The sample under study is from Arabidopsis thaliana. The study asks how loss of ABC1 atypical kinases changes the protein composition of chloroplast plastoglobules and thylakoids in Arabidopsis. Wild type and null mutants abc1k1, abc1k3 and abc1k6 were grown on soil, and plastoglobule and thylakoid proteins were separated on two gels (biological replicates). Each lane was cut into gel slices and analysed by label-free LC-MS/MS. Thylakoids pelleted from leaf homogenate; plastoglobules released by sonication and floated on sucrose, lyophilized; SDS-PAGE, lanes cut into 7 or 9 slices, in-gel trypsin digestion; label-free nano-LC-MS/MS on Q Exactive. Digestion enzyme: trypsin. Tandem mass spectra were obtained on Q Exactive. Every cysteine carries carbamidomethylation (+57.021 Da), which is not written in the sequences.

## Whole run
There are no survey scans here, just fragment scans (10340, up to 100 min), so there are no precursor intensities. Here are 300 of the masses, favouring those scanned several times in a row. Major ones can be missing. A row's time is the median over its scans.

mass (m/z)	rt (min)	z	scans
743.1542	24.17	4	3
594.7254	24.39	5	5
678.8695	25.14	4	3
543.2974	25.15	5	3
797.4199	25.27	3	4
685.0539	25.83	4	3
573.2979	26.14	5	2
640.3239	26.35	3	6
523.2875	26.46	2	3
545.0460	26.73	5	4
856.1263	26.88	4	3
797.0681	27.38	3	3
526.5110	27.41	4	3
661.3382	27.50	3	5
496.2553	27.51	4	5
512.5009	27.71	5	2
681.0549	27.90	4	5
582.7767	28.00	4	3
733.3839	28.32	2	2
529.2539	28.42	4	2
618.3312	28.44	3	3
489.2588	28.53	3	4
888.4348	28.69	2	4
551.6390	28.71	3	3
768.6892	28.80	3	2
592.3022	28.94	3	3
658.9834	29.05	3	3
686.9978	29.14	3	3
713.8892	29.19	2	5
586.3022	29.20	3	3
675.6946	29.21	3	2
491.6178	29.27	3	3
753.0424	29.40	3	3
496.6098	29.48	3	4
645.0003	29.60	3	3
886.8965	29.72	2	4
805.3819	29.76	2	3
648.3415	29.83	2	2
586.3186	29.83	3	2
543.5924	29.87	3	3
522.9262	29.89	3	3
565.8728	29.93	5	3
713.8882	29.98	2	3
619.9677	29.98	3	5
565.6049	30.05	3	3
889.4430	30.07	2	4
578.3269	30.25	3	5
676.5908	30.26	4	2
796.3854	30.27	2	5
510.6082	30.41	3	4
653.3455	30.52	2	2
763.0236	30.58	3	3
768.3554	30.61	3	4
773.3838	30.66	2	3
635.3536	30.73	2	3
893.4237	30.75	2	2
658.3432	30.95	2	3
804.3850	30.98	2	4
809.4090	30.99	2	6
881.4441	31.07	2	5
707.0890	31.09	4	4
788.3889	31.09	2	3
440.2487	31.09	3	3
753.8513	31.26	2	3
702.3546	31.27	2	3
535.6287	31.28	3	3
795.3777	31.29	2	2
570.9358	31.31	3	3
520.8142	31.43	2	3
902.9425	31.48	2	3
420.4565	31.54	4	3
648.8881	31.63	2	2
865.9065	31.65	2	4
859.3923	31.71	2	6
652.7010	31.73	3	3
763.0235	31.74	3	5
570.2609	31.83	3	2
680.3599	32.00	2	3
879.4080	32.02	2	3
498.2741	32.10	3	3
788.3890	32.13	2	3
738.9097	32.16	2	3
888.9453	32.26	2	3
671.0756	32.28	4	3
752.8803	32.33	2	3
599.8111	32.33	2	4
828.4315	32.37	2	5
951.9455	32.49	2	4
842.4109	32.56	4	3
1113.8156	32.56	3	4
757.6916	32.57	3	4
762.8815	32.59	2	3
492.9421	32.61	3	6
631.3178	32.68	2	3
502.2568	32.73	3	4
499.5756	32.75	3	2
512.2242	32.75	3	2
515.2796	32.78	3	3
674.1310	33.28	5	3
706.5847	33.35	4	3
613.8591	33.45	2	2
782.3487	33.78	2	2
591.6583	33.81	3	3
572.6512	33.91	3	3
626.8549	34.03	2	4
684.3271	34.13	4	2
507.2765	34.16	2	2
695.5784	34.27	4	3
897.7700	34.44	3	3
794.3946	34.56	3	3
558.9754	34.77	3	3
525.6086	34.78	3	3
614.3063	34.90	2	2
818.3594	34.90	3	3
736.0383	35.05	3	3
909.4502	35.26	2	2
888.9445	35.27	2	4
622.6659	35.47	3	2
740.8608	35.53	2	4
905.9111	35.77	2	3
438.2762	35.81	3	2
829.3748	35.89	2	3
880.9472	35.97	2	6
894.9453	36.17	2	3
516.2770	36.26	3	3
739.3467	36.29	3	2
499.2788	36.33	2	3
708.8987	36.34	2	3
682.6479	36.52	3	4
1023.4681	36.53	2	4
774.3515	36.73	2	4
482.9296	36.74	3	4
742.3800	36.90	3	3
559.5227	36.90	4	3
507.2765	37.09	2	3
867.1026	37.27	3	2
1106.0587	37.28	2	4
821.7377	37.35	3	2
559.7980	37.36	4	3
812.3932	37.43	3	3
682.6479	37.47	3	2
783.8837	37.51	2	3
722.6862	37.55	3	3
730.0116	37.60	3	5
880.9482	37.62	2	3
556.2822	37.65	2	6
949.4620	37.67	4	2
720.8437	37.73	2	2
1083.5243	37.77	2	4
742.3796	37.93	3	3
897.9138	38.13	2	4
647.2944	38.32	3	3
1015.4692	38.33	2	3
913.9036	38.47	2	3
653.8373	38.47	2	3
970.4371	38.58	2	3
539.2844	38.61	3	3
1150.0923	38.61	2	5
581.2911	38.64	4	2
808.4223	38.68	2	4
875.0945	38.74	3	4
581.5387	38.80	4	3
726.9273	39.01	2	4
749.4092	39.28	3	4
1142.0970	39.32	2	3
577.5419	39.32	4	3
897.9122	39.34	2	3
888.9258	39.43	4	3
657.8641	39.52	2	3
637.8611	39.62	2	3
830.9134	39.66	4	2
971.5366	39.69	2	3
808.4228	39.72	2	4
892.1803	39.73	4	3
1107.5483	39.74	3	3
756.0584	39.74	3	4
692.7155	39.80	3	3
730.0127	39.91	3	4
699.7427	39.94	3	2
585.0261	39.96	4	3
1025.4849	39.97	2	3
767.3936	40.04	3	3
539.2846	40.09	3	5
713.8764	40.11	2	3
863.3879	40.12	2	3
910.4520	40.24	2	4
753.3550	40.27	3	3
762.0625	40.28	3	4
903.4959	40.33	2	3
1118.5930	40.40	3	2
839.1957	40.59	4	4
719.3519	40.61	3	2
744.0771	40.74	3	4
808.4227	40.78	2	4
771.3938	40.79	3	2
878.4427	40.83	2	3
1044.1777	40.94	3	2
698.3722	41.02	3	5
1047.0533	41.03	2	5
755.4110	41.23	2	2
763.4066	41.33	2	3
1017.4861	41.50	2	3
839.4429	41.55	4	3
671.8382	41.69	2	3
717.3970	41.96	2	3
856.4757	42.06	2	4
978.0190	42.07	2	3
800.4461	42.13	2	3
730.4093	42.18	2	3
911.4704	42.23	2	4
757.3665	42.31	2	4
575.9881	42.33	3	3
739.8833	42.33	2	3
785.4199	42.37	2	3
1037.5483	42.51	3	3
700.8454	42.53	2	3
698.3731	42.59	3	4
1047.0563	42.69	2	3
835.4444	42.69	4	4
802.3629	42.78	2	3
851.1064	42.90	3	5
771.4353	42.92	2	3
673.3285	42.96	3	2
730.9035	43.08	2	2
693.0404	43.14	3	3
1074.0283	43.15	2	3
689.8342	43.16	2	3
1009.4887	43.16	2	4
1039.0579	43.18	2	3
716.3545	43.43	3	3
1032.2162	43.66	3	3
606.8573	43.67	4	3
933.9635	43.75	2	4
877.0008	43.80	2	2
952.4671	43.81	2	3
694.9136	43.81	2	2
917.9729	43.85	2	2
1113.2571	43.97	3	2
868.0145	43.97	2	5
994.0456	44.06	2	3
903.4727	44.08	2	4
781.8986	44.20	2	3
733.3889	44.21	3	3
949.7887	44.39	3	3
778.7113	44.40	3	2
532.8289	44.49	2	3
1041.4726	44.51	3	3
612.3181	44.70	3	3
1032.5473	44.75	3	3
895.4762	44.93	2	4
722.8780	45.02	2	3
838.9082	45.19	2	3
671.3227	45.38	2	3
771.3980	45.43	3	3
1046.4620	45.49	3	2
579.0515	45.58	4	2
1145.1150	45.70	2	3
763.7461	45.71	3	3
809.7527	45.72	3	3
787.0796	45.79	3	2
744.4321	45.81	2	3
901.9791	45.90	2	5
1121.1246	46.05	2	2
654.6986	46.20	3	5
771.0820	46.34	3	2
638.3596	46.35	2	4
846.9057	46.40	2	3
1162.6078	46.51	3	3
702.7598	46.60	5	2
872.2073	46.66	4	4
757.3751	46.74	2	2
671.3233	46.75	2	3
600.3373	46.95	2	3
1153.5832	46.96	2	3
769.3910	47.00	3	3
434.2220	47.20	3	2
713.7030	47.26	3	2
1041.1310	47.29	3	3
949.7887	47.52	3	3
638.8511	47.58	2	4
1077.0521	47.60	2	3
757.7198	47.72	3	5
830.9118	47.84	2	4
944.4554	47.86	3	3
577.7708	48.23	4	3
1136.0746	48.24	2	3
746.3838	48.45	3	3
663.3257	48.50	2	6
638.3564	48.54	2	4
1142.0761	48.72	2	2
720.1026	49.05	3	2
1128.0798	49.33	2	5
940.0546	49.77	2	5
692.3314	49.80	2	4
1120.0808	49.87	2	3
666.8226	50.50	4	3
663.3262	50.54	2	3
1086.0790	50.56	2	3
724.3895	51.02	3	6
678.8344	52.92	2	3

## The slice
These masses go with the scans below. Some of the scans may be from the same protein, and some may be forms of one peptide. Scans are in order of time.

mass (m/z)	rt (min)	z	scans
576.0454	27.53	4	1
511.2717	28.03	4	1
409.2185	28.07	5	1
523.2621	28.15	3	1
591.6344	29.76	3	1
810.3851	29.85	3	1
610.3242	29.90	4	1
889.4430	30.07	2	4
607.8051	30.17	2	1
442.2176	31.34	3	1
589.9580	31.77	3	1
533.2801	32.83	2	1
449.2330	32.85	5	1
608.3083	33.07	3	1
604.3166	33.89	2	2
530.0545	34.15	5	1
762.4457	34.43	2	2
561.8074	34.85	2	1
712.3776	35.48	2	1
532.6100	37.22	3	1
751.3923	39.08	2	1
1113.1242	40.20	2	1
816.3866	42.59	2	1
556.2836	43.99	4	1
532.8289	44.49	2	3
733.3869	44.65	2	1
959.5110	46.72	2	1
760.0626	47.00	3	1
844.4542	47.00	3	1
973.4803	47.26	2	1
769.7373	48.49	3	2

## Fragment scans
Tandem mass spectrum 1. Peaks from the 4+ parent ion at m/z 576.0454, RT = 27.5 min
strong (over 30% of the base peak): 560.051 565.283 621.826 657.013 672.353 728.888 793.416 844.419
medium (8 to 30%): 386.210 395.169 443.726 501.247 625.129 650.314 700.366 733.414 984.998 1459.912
Suggested sequence: M(ox)GKPGQTEITLKDDLPDRDR, fairly confident
Source protein: Protein TIC110, chloroplastic (TIC110, Q8LPR9)
Fragment assignments:
- y11^2, 672.353
- y17^3, 657.013
- y12^2, 728.888
- y10^2, 621.826
- y13^2, 793.416
- y9^2, 565.283
- y6^2, 386.210
- y17^2, 984.998
- y7^2, 443.726

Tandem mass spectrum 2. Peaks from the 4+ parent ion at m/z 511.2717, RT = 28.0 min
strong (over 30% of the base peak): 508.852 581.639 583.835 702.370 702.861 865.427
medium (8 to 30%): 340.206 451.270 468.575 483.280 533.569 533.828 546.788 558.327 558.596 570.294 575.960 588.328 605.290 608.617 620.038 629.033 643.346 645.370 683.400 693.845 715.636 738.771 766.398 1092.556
Suggested sequence: NGKPNKPDVNLYNHYLR, confident
Source protein: Pentatricopeptide repeat-containing protein At1g26460, mitochondrial (At1g26460, Q9FZD1)
Fragment assignments:
- y5, 702.370
- y14^3, 581.639
- y6, 865.427
- y3, 451.270
- y4, 588.328
- y8, 1092.556
- y11-NH3^2, 693.845
- y11^3, 468.575
- y8^2, 546.788
- y12^2, 766.398
- y16^3, 643.346

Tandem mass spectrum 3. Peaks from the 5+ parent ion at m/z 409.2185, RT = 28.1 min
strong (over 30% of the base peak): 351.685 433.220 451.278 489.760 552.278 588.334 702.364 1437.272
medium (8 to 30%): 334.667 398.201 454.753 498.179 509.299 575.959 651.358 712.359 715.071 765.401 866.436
Suggested sequence: NGKPNKPDVNLYNHYLR, fairly confident
Source protein: Pentatricopeptide repeat-containing protein At1g26460, mitochondrial (At1g26460, Q9FZD1)
Fragment assignments:
- y5^2, 351.685
- y6^2, 433.220
- y4, 588.334
- y5, 702.364
- y7^2, 489.760
- internal PNKPD, 552.278

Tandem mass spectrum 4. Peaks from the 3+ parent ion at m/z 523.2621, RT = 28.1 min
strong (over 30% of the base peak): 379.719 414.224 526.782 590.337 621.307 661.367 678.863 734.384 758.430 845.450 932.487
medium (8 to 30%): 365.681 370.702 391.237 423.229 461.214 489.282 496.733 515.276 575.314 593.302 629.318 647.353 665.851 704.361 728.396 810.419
Suggested sequence: SRDYVHYANAPFK, fairly confident
Source protein: Probable methyltransferase PMT14 (At4g18030, Q94EJ6)
Fragment assignments:
- b5, 621.307
- a5, 593.302
- y6, 647.353
- y7, 810.419
- y3, 391.237
- b8^2, 496.733
- b7^2, 461.214

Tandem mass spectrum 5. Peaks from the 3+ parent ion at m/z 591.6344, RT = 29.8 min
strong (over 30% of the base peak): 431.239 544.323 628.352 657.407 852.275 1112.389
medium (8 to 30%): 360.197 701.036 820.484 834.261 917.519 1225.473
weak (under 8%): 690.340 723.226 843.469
Suggested sequence: RTHACTEPYIIAANR, fairly confident
Source protein: Lipoxygenase 2, chloroplastic (LOX2, P38418)
Fragment assignments:
- y5, 544.323
- y4, 431.239
- y6, 657.407
- y7, 820.484
- y3, 360.197
- y8, 917.519

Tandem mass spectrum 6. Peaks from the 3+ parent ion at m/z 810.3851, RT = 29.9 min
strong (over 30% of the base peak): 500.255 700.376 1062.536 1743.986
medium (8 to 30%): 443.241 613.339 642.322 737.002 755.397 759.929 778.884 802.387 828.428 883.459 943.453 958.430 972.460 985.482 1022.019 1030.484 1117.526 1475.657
Suggested sequence: IGQAGSGALQAENDSSDQSIGPNGR, confident
Source protein: Transcription initiation factor TFIID subunit 5 (TAF5, Q6S7B0)
Fragment assignments:
- y5, 500.255
- y7, 700.376
- y14, 1475.657
- y11, 1117.526
- y10, 1030.484
- y9, 943.453
- y4, 443.241
- y6, 613.339
- b9, 755.397
- y8, 828.428
- b8, 642.322
- y19^2, 958.430
- b10, 883.459

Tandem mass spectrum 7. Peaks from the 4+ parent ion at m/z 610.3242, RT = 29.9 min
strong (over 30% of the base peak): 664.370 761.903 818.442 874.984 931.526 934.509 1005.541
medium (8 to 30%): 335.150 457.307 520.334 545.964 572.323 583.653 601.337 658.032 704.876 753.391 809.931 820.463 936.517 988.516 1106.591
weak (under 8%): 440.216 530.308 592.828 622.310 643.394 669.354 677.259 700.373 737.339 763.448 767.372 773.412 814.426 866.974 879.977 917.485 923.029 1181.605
Suggested sequence: NGYNQIILNARPNGVNQDGKPR, fairly confident
Source protein: Beta-amylase 6 (BAM6, Q8L762)
Fragment assignments:
- y15^2, 818.442
- y16^2, 874.984
- y14^2, 761.903
- y17^2, 931.526
- y15-NH3^2, 809.931
- y14-NH3^2, 753.391
- y16^3, 583.653
- y15^3, 545.964
- y13^2, 704.876
- y5, 572.323
- y7, 814.426
- y11, 1181.605
- y17-NH3^2, 923.029
- y6, 700.373
- y12^2, 669.354

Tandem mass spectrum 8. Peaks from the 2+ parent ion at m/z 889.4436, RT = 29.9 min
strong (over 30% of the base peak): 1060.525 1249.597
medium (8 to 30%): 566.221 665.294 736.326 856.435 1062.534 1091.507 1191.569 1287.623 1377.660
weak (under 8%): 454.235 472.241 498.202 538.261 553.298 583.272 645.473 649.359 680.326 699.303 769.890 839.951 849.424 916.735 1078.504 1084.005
Suggested sequence: LSTVQSANQIAVCSDGK, fairly confident
Source protein: ABC transporter B family member 28 (ABCB28, Q8LPQ6)
Fragment assignments:
- y12, 1249.597
- y7, 736.326
- y13, 1377.660
- y5, 566.221
- y10, 1091.507
- y6, 665.294
- y8, 849.424
- y13-H2O^2, 680.326

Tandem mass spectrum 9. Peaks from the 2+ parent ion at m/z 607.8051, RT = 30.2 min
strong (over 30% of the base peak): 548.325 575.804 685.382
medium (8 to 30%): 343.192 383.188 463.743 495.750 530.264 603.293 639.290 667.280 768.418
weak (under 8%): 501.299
Suggested sequence: (pyro)-QLSAM(ox)HPIYR, fairly confident
Source protein: Lipoxygenase 2, chloroplastic (LOX2, P38418)
Fragment assignments:
- p-CH4SO^2, 575.804
- y4, 548.325
- y5, 685.382
- b4, 383.188
- y5^2, 343.192
- y6-CH4SO, 768.418
- b6-CH4SO, 603.293
- a6, 639.290
- y8^2, 495.750
- b6, 667.280
- y8-CH4SO^2, 463.743

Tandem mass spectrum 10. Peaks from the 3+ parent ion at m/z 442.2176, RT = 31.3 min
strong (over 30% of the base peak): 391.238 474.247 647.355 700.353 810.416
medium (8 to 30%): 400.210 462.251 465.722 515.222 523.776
Against scan 4, the neutral mass is about 243.13 Da lighter. Recurring here: that scan's y3, y6 and y7.
Suggested sequence: DYVHYANAPFK, confident
Source protein: Probable methyltransferase PMT14 (At4g18030, Q94EJ6)
Fragment assignments:
- y7, 810.416
- y3, 391.238
- y8^2, 474.247
- y6, 647.355
- y9^2, 523.776
- y8-NH3^2, 465.722
- b4, 515.222

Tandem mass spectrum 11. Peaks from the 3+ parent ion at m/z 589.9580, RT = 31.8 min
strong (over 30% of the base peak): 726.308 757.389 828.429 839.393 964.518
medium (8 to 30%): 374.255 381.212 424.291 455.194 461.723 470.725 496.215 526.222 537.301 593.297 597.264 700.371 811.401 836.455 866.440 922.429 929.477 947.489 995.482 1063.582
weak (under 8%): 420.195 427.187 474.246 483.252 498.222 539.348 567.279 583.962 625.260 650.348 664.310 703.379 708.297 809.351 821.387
Suggested sequence: TESHAAELTAGYYNLK, confident
Source protein: Beta-amylase 6 (BAM6, Q8L762)
Fragment assignments:
- y6, 757.389
- b7, 726.308
- y7, 828.429
- b8, 839.393
- y4, 537.301
- b6, 597.264
- y8, 929.477
- b9-H2O, 922.429
- y5, 700.371
- b5, 526.222
- b4, 455.194
- b9-H2O^2, 461.723
- b9^2, 470.725
- y7-NH3, 811.401
- b7-H2O, 708.297
- b8-H2O, 821.387
- b8^2, 420.195
- p-H2O^3, 583.962

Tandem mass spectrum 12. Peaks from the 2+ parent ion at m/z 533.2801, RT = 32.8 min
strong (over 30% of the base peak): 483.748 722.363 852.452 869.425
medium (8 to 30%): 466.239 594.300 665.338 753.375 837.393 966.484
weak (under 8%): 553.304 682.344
Suggested sequence: VPFGAQFGSR, confident
Source protein: DNA photolyase (At4g25290, F4JSJ6)
Fragment assignments:
- y8, 869.425
- y7, 722.363
- y9^2, 483.748
- y9, 966.484
- y6, 665.338
- y5, 594.300
- y4, 466.239

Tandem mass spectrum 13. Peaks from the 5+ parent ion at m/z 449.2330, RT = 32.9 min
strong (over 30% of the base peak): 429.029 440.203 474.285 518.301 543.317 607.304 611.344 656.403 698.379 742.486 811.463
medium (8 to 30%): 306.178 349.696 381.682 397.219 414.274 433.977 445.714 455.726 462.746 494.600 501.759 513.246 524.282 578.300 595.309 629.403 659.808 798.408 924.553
Suggested sequence: THAISHDAGYHQLISHWLR, confident
Source protein: Lipoxygenase 2, chloroplastic (LOX2, P38418)
Fragment assignments:
- y3, 474.285
- y5, 698.379
- y6, 811.463
- y8-NH3^2, 518.301
- y4, 611.344
- y15^3, 607.304
- b12^3, 440.203
- b9^2, 445.714
- y4^2, 306.178
- y13^2, 798.408
- b7^2, 381.682
- y7, 924.553
- y5^2, 349.696
- b12^2, 659.808
- y14^3, 578.300
- y9^3, 397.219

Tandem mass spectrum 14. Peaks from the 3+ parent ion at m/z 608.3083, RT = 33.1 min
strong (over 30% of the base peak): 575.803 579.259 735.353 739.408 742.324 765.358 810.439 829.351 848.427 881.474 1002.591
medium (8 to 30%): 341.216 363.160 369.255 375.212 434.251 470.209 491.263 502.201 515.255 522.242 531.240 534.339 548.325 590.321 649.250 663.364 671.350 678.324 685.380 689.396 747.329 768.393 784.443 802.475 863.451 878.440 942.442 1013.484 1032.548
Suggested sequence: IINEPTAAALSYGM(ox)NNK, confident
Source protein: Heat shock 70 kDa protein 9, mitochondrial (HSP70-9, Q8GUM2)
Fragment assignments:
- y7, 829.351
- y5, 579.259
- y6, 742.324
- y7-CH4SO, 765.358
- b7, 739.408
- b8, 810.439
- b9, 881.474
- y6-CH4SO, 678.324
- y8-CH4SO, 878.440
- y8, 942.442
- y9, 1013.484
- b9-H2O, 863.451
- b3, 341.216
- y4, 522.242

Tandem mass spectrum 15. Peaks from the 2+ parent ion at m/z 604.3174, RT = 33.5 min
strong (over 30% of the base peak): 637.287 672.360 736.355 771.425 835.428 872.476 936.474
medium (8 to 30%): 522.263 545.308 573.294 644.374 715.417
Suggested sequence: SALTVVDDM(ox)IK, confident
Source protein: Pentatricopeptide repeat-containing protein At1g26460, mitochondrial (At1g26460, Q9FZD1)
Fragment assignments:
- y6, 736.355
- y8, 936.474
- y7, 835.428
- y8-CH4SO, 872.476
- y6-CH4SO, 672.360
- y7-CH4SO, 771.425
- y5, 637.287
- y4, 522.263
- y5-CH4SO, 573.294

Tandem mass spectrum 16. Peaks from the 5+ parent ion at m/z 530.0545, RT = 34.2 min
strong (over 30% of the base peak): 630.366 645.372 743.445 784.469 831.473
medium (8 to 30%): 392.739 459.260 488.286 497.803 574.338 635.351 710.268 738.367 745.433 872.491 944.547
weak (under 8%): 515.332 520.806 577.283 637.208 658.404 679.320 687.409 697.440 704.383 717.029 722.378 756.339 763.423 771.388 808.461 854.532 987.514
Suggested sequence: none found

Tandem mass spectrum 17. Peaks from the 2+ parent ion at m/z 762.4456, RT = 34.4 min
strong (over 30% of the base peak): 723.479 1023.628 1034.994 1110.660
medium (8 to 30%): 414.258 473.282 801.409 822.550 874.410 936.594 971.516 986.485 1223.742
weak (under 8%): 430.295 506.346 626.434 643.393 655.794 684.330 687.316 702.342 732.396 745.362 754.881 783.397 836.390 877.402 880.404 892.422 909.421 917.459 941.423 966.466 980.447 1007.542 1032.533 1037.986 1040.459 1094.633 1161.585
Suggested sequence: AASALSSNVPPVVLAK, confident
Source protein: Protein disulfide isomerase-like 1-1 (PDIL1-1, Q9XI01)
Fragment assignments:
- y7, 723.479
- y11, 1110.660
- y10, 1023.628
- y12, 1223.742
- b9, 801.409
- y8, 822.550
- y9, 936.594
- b9-H2O, 783.397
- b8-H2O, 684.330
- y6, 626.434
- b8, 702.342

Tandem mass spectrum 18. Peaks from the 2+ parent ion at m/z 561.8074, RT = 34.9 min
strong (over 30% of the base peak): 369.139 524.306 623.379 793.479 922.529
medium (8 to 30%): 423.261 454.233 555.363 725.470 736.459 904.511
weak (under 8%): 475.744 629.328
Suggested sequence: EAEGIVTYLK, confident
Source protein: Protein disulfide isomerase-like 1-1 (PDIL1-1, Q9XI01) (or a close relative)
Fragment assignments:
- y5, 623.379
- y7, 793.479
- y4, 524.306
- y8, 922.529
- b4-H2O, 369.139
- y3, 423.261
- y6, 736.459
- y8-H2O, 904.511

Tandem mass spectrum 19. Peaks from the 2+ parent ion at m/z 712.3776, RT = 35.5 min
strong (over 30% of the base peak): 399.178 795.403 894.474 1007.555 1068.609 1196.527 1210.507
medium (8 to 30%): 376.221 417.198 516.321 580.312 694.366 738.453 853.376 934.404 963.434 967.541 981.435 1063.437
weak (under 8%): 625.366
Suggested sequence: DSTLIVTNGFTQK, fairly confident
Source protein: Chaperonin 60 subunit beta 4, chloroplastic (CPN60B4, Q9C667)
Fragment assignments:
- y8, 894.474
- y9, 1007.555
- y7, 795.403
- b4, 417.198
- y5, 580.312
- y3, 376.221

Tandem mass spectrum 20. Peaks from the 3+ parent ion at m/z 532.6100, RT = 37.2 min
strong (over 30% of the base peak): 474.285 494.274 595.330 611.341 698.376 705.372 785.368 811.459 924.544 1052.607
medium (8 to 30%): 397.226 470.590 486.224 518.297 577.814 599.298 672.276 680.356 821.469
Relative to scan 13, this peptide measures about 646.32 Da lighter. Recurring here: that scan's y3, y4, y5, y6 and y7.
Suggested sequence: DAGYHQLISHWLR, confident
Source protein: Lipoxygenase 2, chloroplastic (LOX2, P38418)
Fragment assignments:
- y5, 698.376
- y9^2, 595.330
- y3, 474.285
- y8, 1052.607
- y7, 924.544
- y6, 811.459
- y11^2, 705.372
- y4, 611.341
- b7, 785.368
- y6-H2O^2, 397.226
- y11^3, 470.590
- y8-NH3^2, 518.297
- b6, 672.276
- y5-H2O, 680.356

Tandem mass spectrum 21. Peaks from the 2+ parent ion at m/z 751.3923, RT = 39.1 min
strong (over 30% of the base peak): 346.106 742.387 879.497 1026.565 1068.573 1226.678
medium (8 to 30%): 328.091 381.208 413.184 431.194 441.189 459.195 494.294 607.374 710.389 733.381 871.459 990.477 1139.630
Suggested sequence: QM(ox)SIFGSQILAYK, confident
Source protein: ABC transporter B family member 28 (ABCB28, Q8LPQ6)
Fragment assignments:
- y9, 1026.565
- y8, 879.497
- p-H2O^2, 742.387
- y11, 1226.678
- b3-NH3, 346.106
- y3, 381.208
- b9-H2O, 990.477
- y10, 1139.630
- y4, 494.294
- b4-NH3, 459.195
- y5, 607.374

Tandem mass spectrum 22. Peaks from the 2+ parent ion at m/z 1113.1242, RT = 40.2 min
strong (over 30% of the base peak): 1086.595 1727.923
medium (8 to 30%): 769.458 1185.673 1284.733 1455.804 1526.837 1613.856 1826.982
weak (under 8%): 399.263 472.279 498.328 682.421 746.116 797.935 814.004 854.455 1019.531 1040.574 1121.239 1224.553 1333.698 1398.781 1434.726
Suggested sequence: SVVLVNSAGNVVPGYSPLPISR, confident
Source protein: DNA photolyase (At4g25290, F4JSJ6)
Fragment assignments:
- y10, 1086.595
- y17, 1727.923
- y11, 1185.673
- y14, 1455.804
- y16, 1613.856
- y18, 1826.982
- y15, 1526.837
- y12, 1284.733
- y7, 769.458
- b11, 1040.574
- b4, 399.263
- y13, 1398.781
- y6, 682.421
- b5, 498.328

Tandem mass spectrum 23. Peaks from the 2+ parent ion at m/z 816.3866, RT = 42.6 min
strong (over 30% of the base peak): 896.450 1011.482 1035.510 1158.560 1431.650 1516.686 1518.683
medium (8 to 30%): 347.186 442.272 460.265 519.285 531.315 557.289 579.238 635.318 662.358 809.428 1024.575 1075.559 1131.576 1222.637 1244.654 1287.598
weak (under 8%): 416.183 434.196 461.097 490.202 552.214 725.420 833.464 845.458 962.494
Suggested sequence: LSGSEFDSFMAIAEK, confident
Source protein: Protein disulfide isomerase-like 1-1 (PDIL1-1, Q9XI01)
Fragment assignments:
- y10, 1158.560
- y9, 1011.482
- y13, 1431.650
- y14, 1518.683
- y8, 896.450
- y11, 1287.598
- y5, 531.315
- y4-H2O, 442.272
- y6, 662.358
- y7, 809.428

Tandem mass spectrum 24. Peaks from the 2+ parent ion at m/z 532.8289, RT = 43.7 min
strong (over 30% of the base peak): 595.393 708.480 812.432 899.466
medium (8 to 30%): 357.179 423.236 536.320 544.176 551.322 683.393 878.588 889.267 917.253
Suggested sequence: DAGLLPLLPR, fairly confident
Source protein: Lipoxygenase 2, chloroplastic (LOX2, P38418)
Fragment assignments:
- y5, 595.393
- y6, 708.480
- b4, 357.179
- y8, 878.588

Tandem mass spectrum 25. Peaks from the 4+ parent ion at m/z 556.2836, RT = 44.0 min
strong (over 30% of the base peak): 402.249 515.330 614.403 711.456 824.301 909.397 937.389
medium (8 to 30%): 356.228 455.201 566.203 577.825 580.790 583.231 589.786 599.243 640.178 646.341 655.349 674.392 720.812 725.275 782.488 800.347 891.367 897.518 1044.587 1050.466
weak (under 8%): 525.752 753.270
Suggested sequence: ALGEAQDDILQFDAPVLINR, carrying an aluminium ion in place of three protons (+23.958 Da) at an undetermined site, fairly confident
Source protein: Lipoxygenase 2, chloroplastic (LOX2, P38418)
Fragment assignments:
- y4, 515.330
- y6, 711.456
- b9, 937.389
- a9, 909.397
- y3, 402.249
- b8, 824.301
- y5, 614.403
- y7, 782.488
- y6^2, 356.228
- y8, 897.518
- y9, 1044.587
- b10, 1050.466
- y10-H2O^2, 577.825

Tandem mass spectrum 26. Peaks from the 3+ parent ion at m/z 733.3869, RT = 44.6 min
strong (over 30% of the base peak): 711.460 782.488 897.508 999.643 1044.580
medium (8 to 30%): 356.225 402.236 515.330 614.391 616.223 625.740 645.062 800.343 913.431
Against scan 25, the neutral mass is about 23.97 Da lighter. Recurring here: that scan's y4, y5, y6, y6^2, y7, y8 and y9. Shifted by that mass: scan 25's b8 to 800.343, b9 to 913.431.
Suggested sequence: ALGEAQDDILQFDAPVLINR, fairly confident
Source protein: Lipoxygenase 2, chloroplastic (LOX2, P38418)
Fragment assignments:
- y6, 711.460
- y8, 897.508
- y9, 1044.580
- y7, 782.488
- b9, 913.431
- y4, 515.330
- y6^2, 356.225
- b8, 800.343
- y5, 614.391

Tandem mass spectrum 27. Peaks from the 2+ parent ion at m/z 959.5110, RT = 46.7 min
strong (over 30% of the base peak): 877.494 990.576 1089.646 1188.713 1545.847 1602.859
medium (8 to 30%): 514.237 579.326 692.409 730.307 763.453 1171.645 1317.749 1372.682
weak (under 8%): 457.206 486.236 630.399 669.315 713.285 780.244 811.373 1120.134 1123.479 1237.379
Suggested sequence: DTVGGGNEVVLNALAGYLR, confident
Source protein: DNA photolyase (At4g25290, F4JSJ6)
Fragment assignments:
- y10, 1089.646
- y16, 1602.859
- y9, 990.576
- y11, 1188.713
- y8, 877.494
- y15, 1545.847
- y12, 1317.749
- y6, 692.409
- y7, 763.453
- y5, 579.326
- b8, 730.307
- b9-H2O, 811.373
- b8-NH3, 713.285

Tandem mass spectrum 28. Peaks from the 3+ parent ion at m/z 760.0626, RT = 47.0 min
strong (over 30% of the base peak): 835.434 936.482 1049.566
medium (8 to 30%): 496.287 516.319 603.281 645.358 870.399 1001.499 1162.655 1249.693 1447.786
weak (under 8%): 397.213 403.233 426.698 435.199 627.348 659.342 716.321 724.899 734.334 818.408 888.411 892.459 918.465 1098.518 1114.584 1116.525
Suggested sequence: LDPAVYGDPTSLITW(kyn)EIVER, fairly confident
Source protein: Lipoxygenase 2, chloroplastic (LOX2, P38418)
Fragment assignments:
- y7, 936.482
- y8, 1049.566
- y6, 835.434
- y5, 645.358
- internal PAVYGD, 603.281
- y12, 1447.786
- y10, 1249.693
- y4, 516.319
- y9, 1162.655
- y3, 403.233
- y6-NH3, 818.408
- b4, 397.213
- b11-H2O, 1098.518
- b11, 1116.525
- y7-H2O, 918.465
- b6, 659.342
- y5-H2O, 627.348

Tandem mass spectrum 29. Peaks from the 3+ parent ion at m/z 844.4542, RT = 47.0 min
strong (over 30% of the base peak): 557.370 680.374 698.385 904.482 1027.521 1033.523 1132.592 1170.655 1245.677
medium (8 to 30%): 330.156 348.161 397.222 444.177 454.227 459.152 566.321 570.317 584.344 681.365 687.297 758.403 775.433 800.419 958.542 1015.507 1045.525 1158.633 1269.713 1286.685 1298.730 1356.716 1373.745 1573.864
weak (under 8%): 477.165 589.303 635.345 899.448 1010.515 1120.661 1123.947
Suggested sequence: QTLAGLNPYSIQLVEEW(diox)PLISK, fairly confident
Source protein: Lipoxygenase 2, chloroplastic (LOX2, P38418)
Fragment assignments:
- y9, 1132.592
- y8, 1033.523
- y10, 1245.677
- b7, 698.385
- y5, 557.370
- b10-H2O, 1027.521
- y7, 904.482
- b7-H2O, 680.374
- y11, 1373.745
- y6, 775.433
- y11-NH3, 1356.716
- y6-NH3, 758.403
- b7-NH3, 681.365
- y13, 1573.864
- b6-H2O, 566.321
- y8-H2O, 1015.507
- internal EEW(diox)-H2O, 459.152
- b5-NH3, 454.227
- b10, 1045.525
- b6, 584.344
- b12, 1286.685
- b11, 1158.633
- internal PYSIQ, 589.303
- internal EEW(diox), 477.165

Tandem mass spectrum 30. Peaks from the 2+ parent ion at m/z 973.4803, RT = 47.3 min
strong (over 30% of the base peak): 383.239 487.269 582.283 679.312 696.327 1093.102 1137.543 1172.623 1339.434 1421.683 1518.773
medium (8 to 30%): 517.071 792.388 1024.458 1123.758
Suggested sequence: (pyro)-QSLVNGGGIIETCFWPGK, fairly confident
Source protein: Lipoxygenase 2, chloroplastic (LOX2, P38418)
Fragment assignments:
- y9, 1137.543
- y13, 1421.683
- y4, 487.269
- b8, 696.327
- b8-NH3, 679.312
- b6, 582.283
- y8, 1024.458
- b9-NH3, 792.388

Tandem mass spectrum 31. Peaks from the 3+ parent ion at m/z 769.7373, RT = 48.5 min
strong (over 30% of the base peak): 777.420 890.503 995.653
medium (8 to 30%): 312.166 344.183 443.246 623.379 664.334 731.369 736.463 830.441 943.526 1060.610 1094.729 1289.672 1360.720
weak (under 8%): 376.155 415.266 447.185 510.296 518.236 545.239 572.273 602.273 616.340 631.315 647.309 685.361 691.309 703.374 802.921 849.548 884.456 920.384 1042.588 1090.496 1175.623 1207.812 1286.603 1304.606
Suggested sequence: LTIPDYPFANDGLILW(diox)DAIK, fairly confident
Source protein: Lipoxygenase 2, chloroplastic (LOX2, P38418)
Fragment assignments:
- y6, 777.420
- y7, 890.503
- y5, 664.334
- y9, 1060.610
- y11, 1289.672
- y12, 1360.720
- y10, 1175.623
- b12, 1304.606
- y9-H2O, 1042.588
- internal PDY, 376.155
- b12-H2O, 1286.603
- internal PFAND, 545.239
- b6-H2O, 685.361
- y14^2, 802.921
- y5-NH3, 647.309
- internal PDYPFA, 691.309
- b6, 703.374
- y15^2, 884.456

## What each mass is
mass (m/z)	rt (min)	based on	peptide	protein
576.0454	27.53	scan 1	M(ox)GKPGQTEITLKDDLPDRDR	TIC110
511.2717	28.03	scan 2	NGKPNKPDVNLYNHYLR	At1g26460
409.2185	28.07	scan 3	NGKPNKPDVNLYNHYLR	At1g26460
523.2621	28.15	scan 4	SRDYVHYANAPFK	At4g18030
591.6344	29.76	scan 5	RTHACTEPYIIAANR	LOX2
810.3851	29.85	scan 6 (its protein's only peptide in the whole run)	IGQAGSGALQAENDSSDQSIGPNGR	TAF5 (rests on one peptide)
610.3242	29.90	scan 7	NGYNQIILNARPNGVNQDGKPR	BAM6
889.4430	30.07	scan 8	LSTVQSANQIAVCSDGK	ABCB28
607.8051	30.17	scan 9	(pyro)-QLSAM(ox)HPIYR	LOX2
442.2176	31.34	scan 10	DYVHYANAPFK	At4g18030
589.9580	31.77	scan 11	TESHAAELTAGYYNLK	BAM6
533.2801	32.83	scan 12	VPFGAQFGSR	DNA photolyase (F4JSJ6)
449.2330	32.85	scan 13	THAISHDAGYHQLISHWLR	LOX2
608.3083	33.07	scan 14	IINEPTAAALSYGM(ox)NNK	HSP70-9
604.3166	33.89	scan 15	SALTVVDDM(ox)IK	At1g26460
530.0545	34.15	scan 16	not assigned	-
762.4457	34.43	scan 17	AASALSSNVPPVVLAK	PDIL1-1
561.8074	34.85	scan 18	EAEGIVTYLK	PDIL1-1 (or a close relative)
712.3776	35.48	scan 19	DSTLIVTNGFTQK	CPN60B4
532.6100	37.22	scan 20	DAGYHQLISHWLR	LOX2
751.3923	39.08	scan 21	QM(ox)SIFGSQILAYK	ABCB28
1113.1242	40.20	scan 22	SVVLVNSAGNVVPGYSPLPISR	DNA photolyase (F4JSJ6)
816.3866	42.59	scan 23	LSGSEFDSFMAIAEK	PDIL1-1
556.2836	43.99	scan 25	ALGEAQDDILQFDAPVLINR and an aluminium ion in place of three protons (+23.958 Da), position not fixed by the fragments	LOX2
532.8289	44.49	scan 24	DAGLLPLLPR	LOX2
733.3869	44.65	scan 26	ALGEAQDDILQFDAPVLINR	LOX2
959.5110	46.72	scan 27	DTVGGGNEVVLNALAGYLR	DNA photolyase (F4JSJ6)
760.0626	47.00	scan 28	LDPAVYGDPTSLITW(kyn)EIVER	LOX2
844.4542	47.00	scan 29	QTLAGLNPYSIQLVEEW(diox)PLISK	LOX2
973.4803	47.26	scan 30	(pyro)-QSLVNGGGIIETCFWPGK	LOX2
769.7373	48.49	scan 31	LTIPDYPFANDGLILW(diox)DAIK	LOX2

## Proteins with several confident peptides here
- Scans 2, 3 and 15: 2 peptides of Pentatricopeptide repeat-containing protein At1g26460, mitochondrial (At1g26460, Q9FZD1). These scans cover residues 147-163 and 558-568 of its 630 residues.
- Scans 4 and 10: 2 peptides of Probable methyltransferase PMT14 (At4g18030, Q94EJ6). These scans cover residues 145-157 of its 621 residues.
- Scans 5, 9, 13, 20, 24, 25, 26, 28, 29, 30 and 31: 10 peptides of Lipoxygenase 2, chloroplastic (LOX2, P38418). These scans cover residues 357-366, 370-389, 403-444, 539-581, 599-616 and 659-678 of its 896 residues.
- Scans 7 and 11: 2 peptides of Beta-amylase 6 (BAM6, Q8L762). These scans cover residues 372-387 and 456-477 of its 577 residues.
- Scans 8 and 21: 2 peptides of ABC transporter B family member 28 (ABCB28, Q8LPQ6). These scans cover residues 309-321 and 669-685 of its 714 residues.
- Scans 12, 22 and 27: 3 peptides of DNA photolyase (At4g25290, F4JSJ6). These scans cover residues 277-295, 510-531 and 535-544 of its 692 residues.
- Scans 17, 18 and 23: 3 peptides of Protein disulfide isomerase-like 1-1 (PDIL1-1, Q9XI01). These scans cover residues 72-87, 128-137 and 171-185 of its 501 residues. 1 of the peptides could also come from a close relative.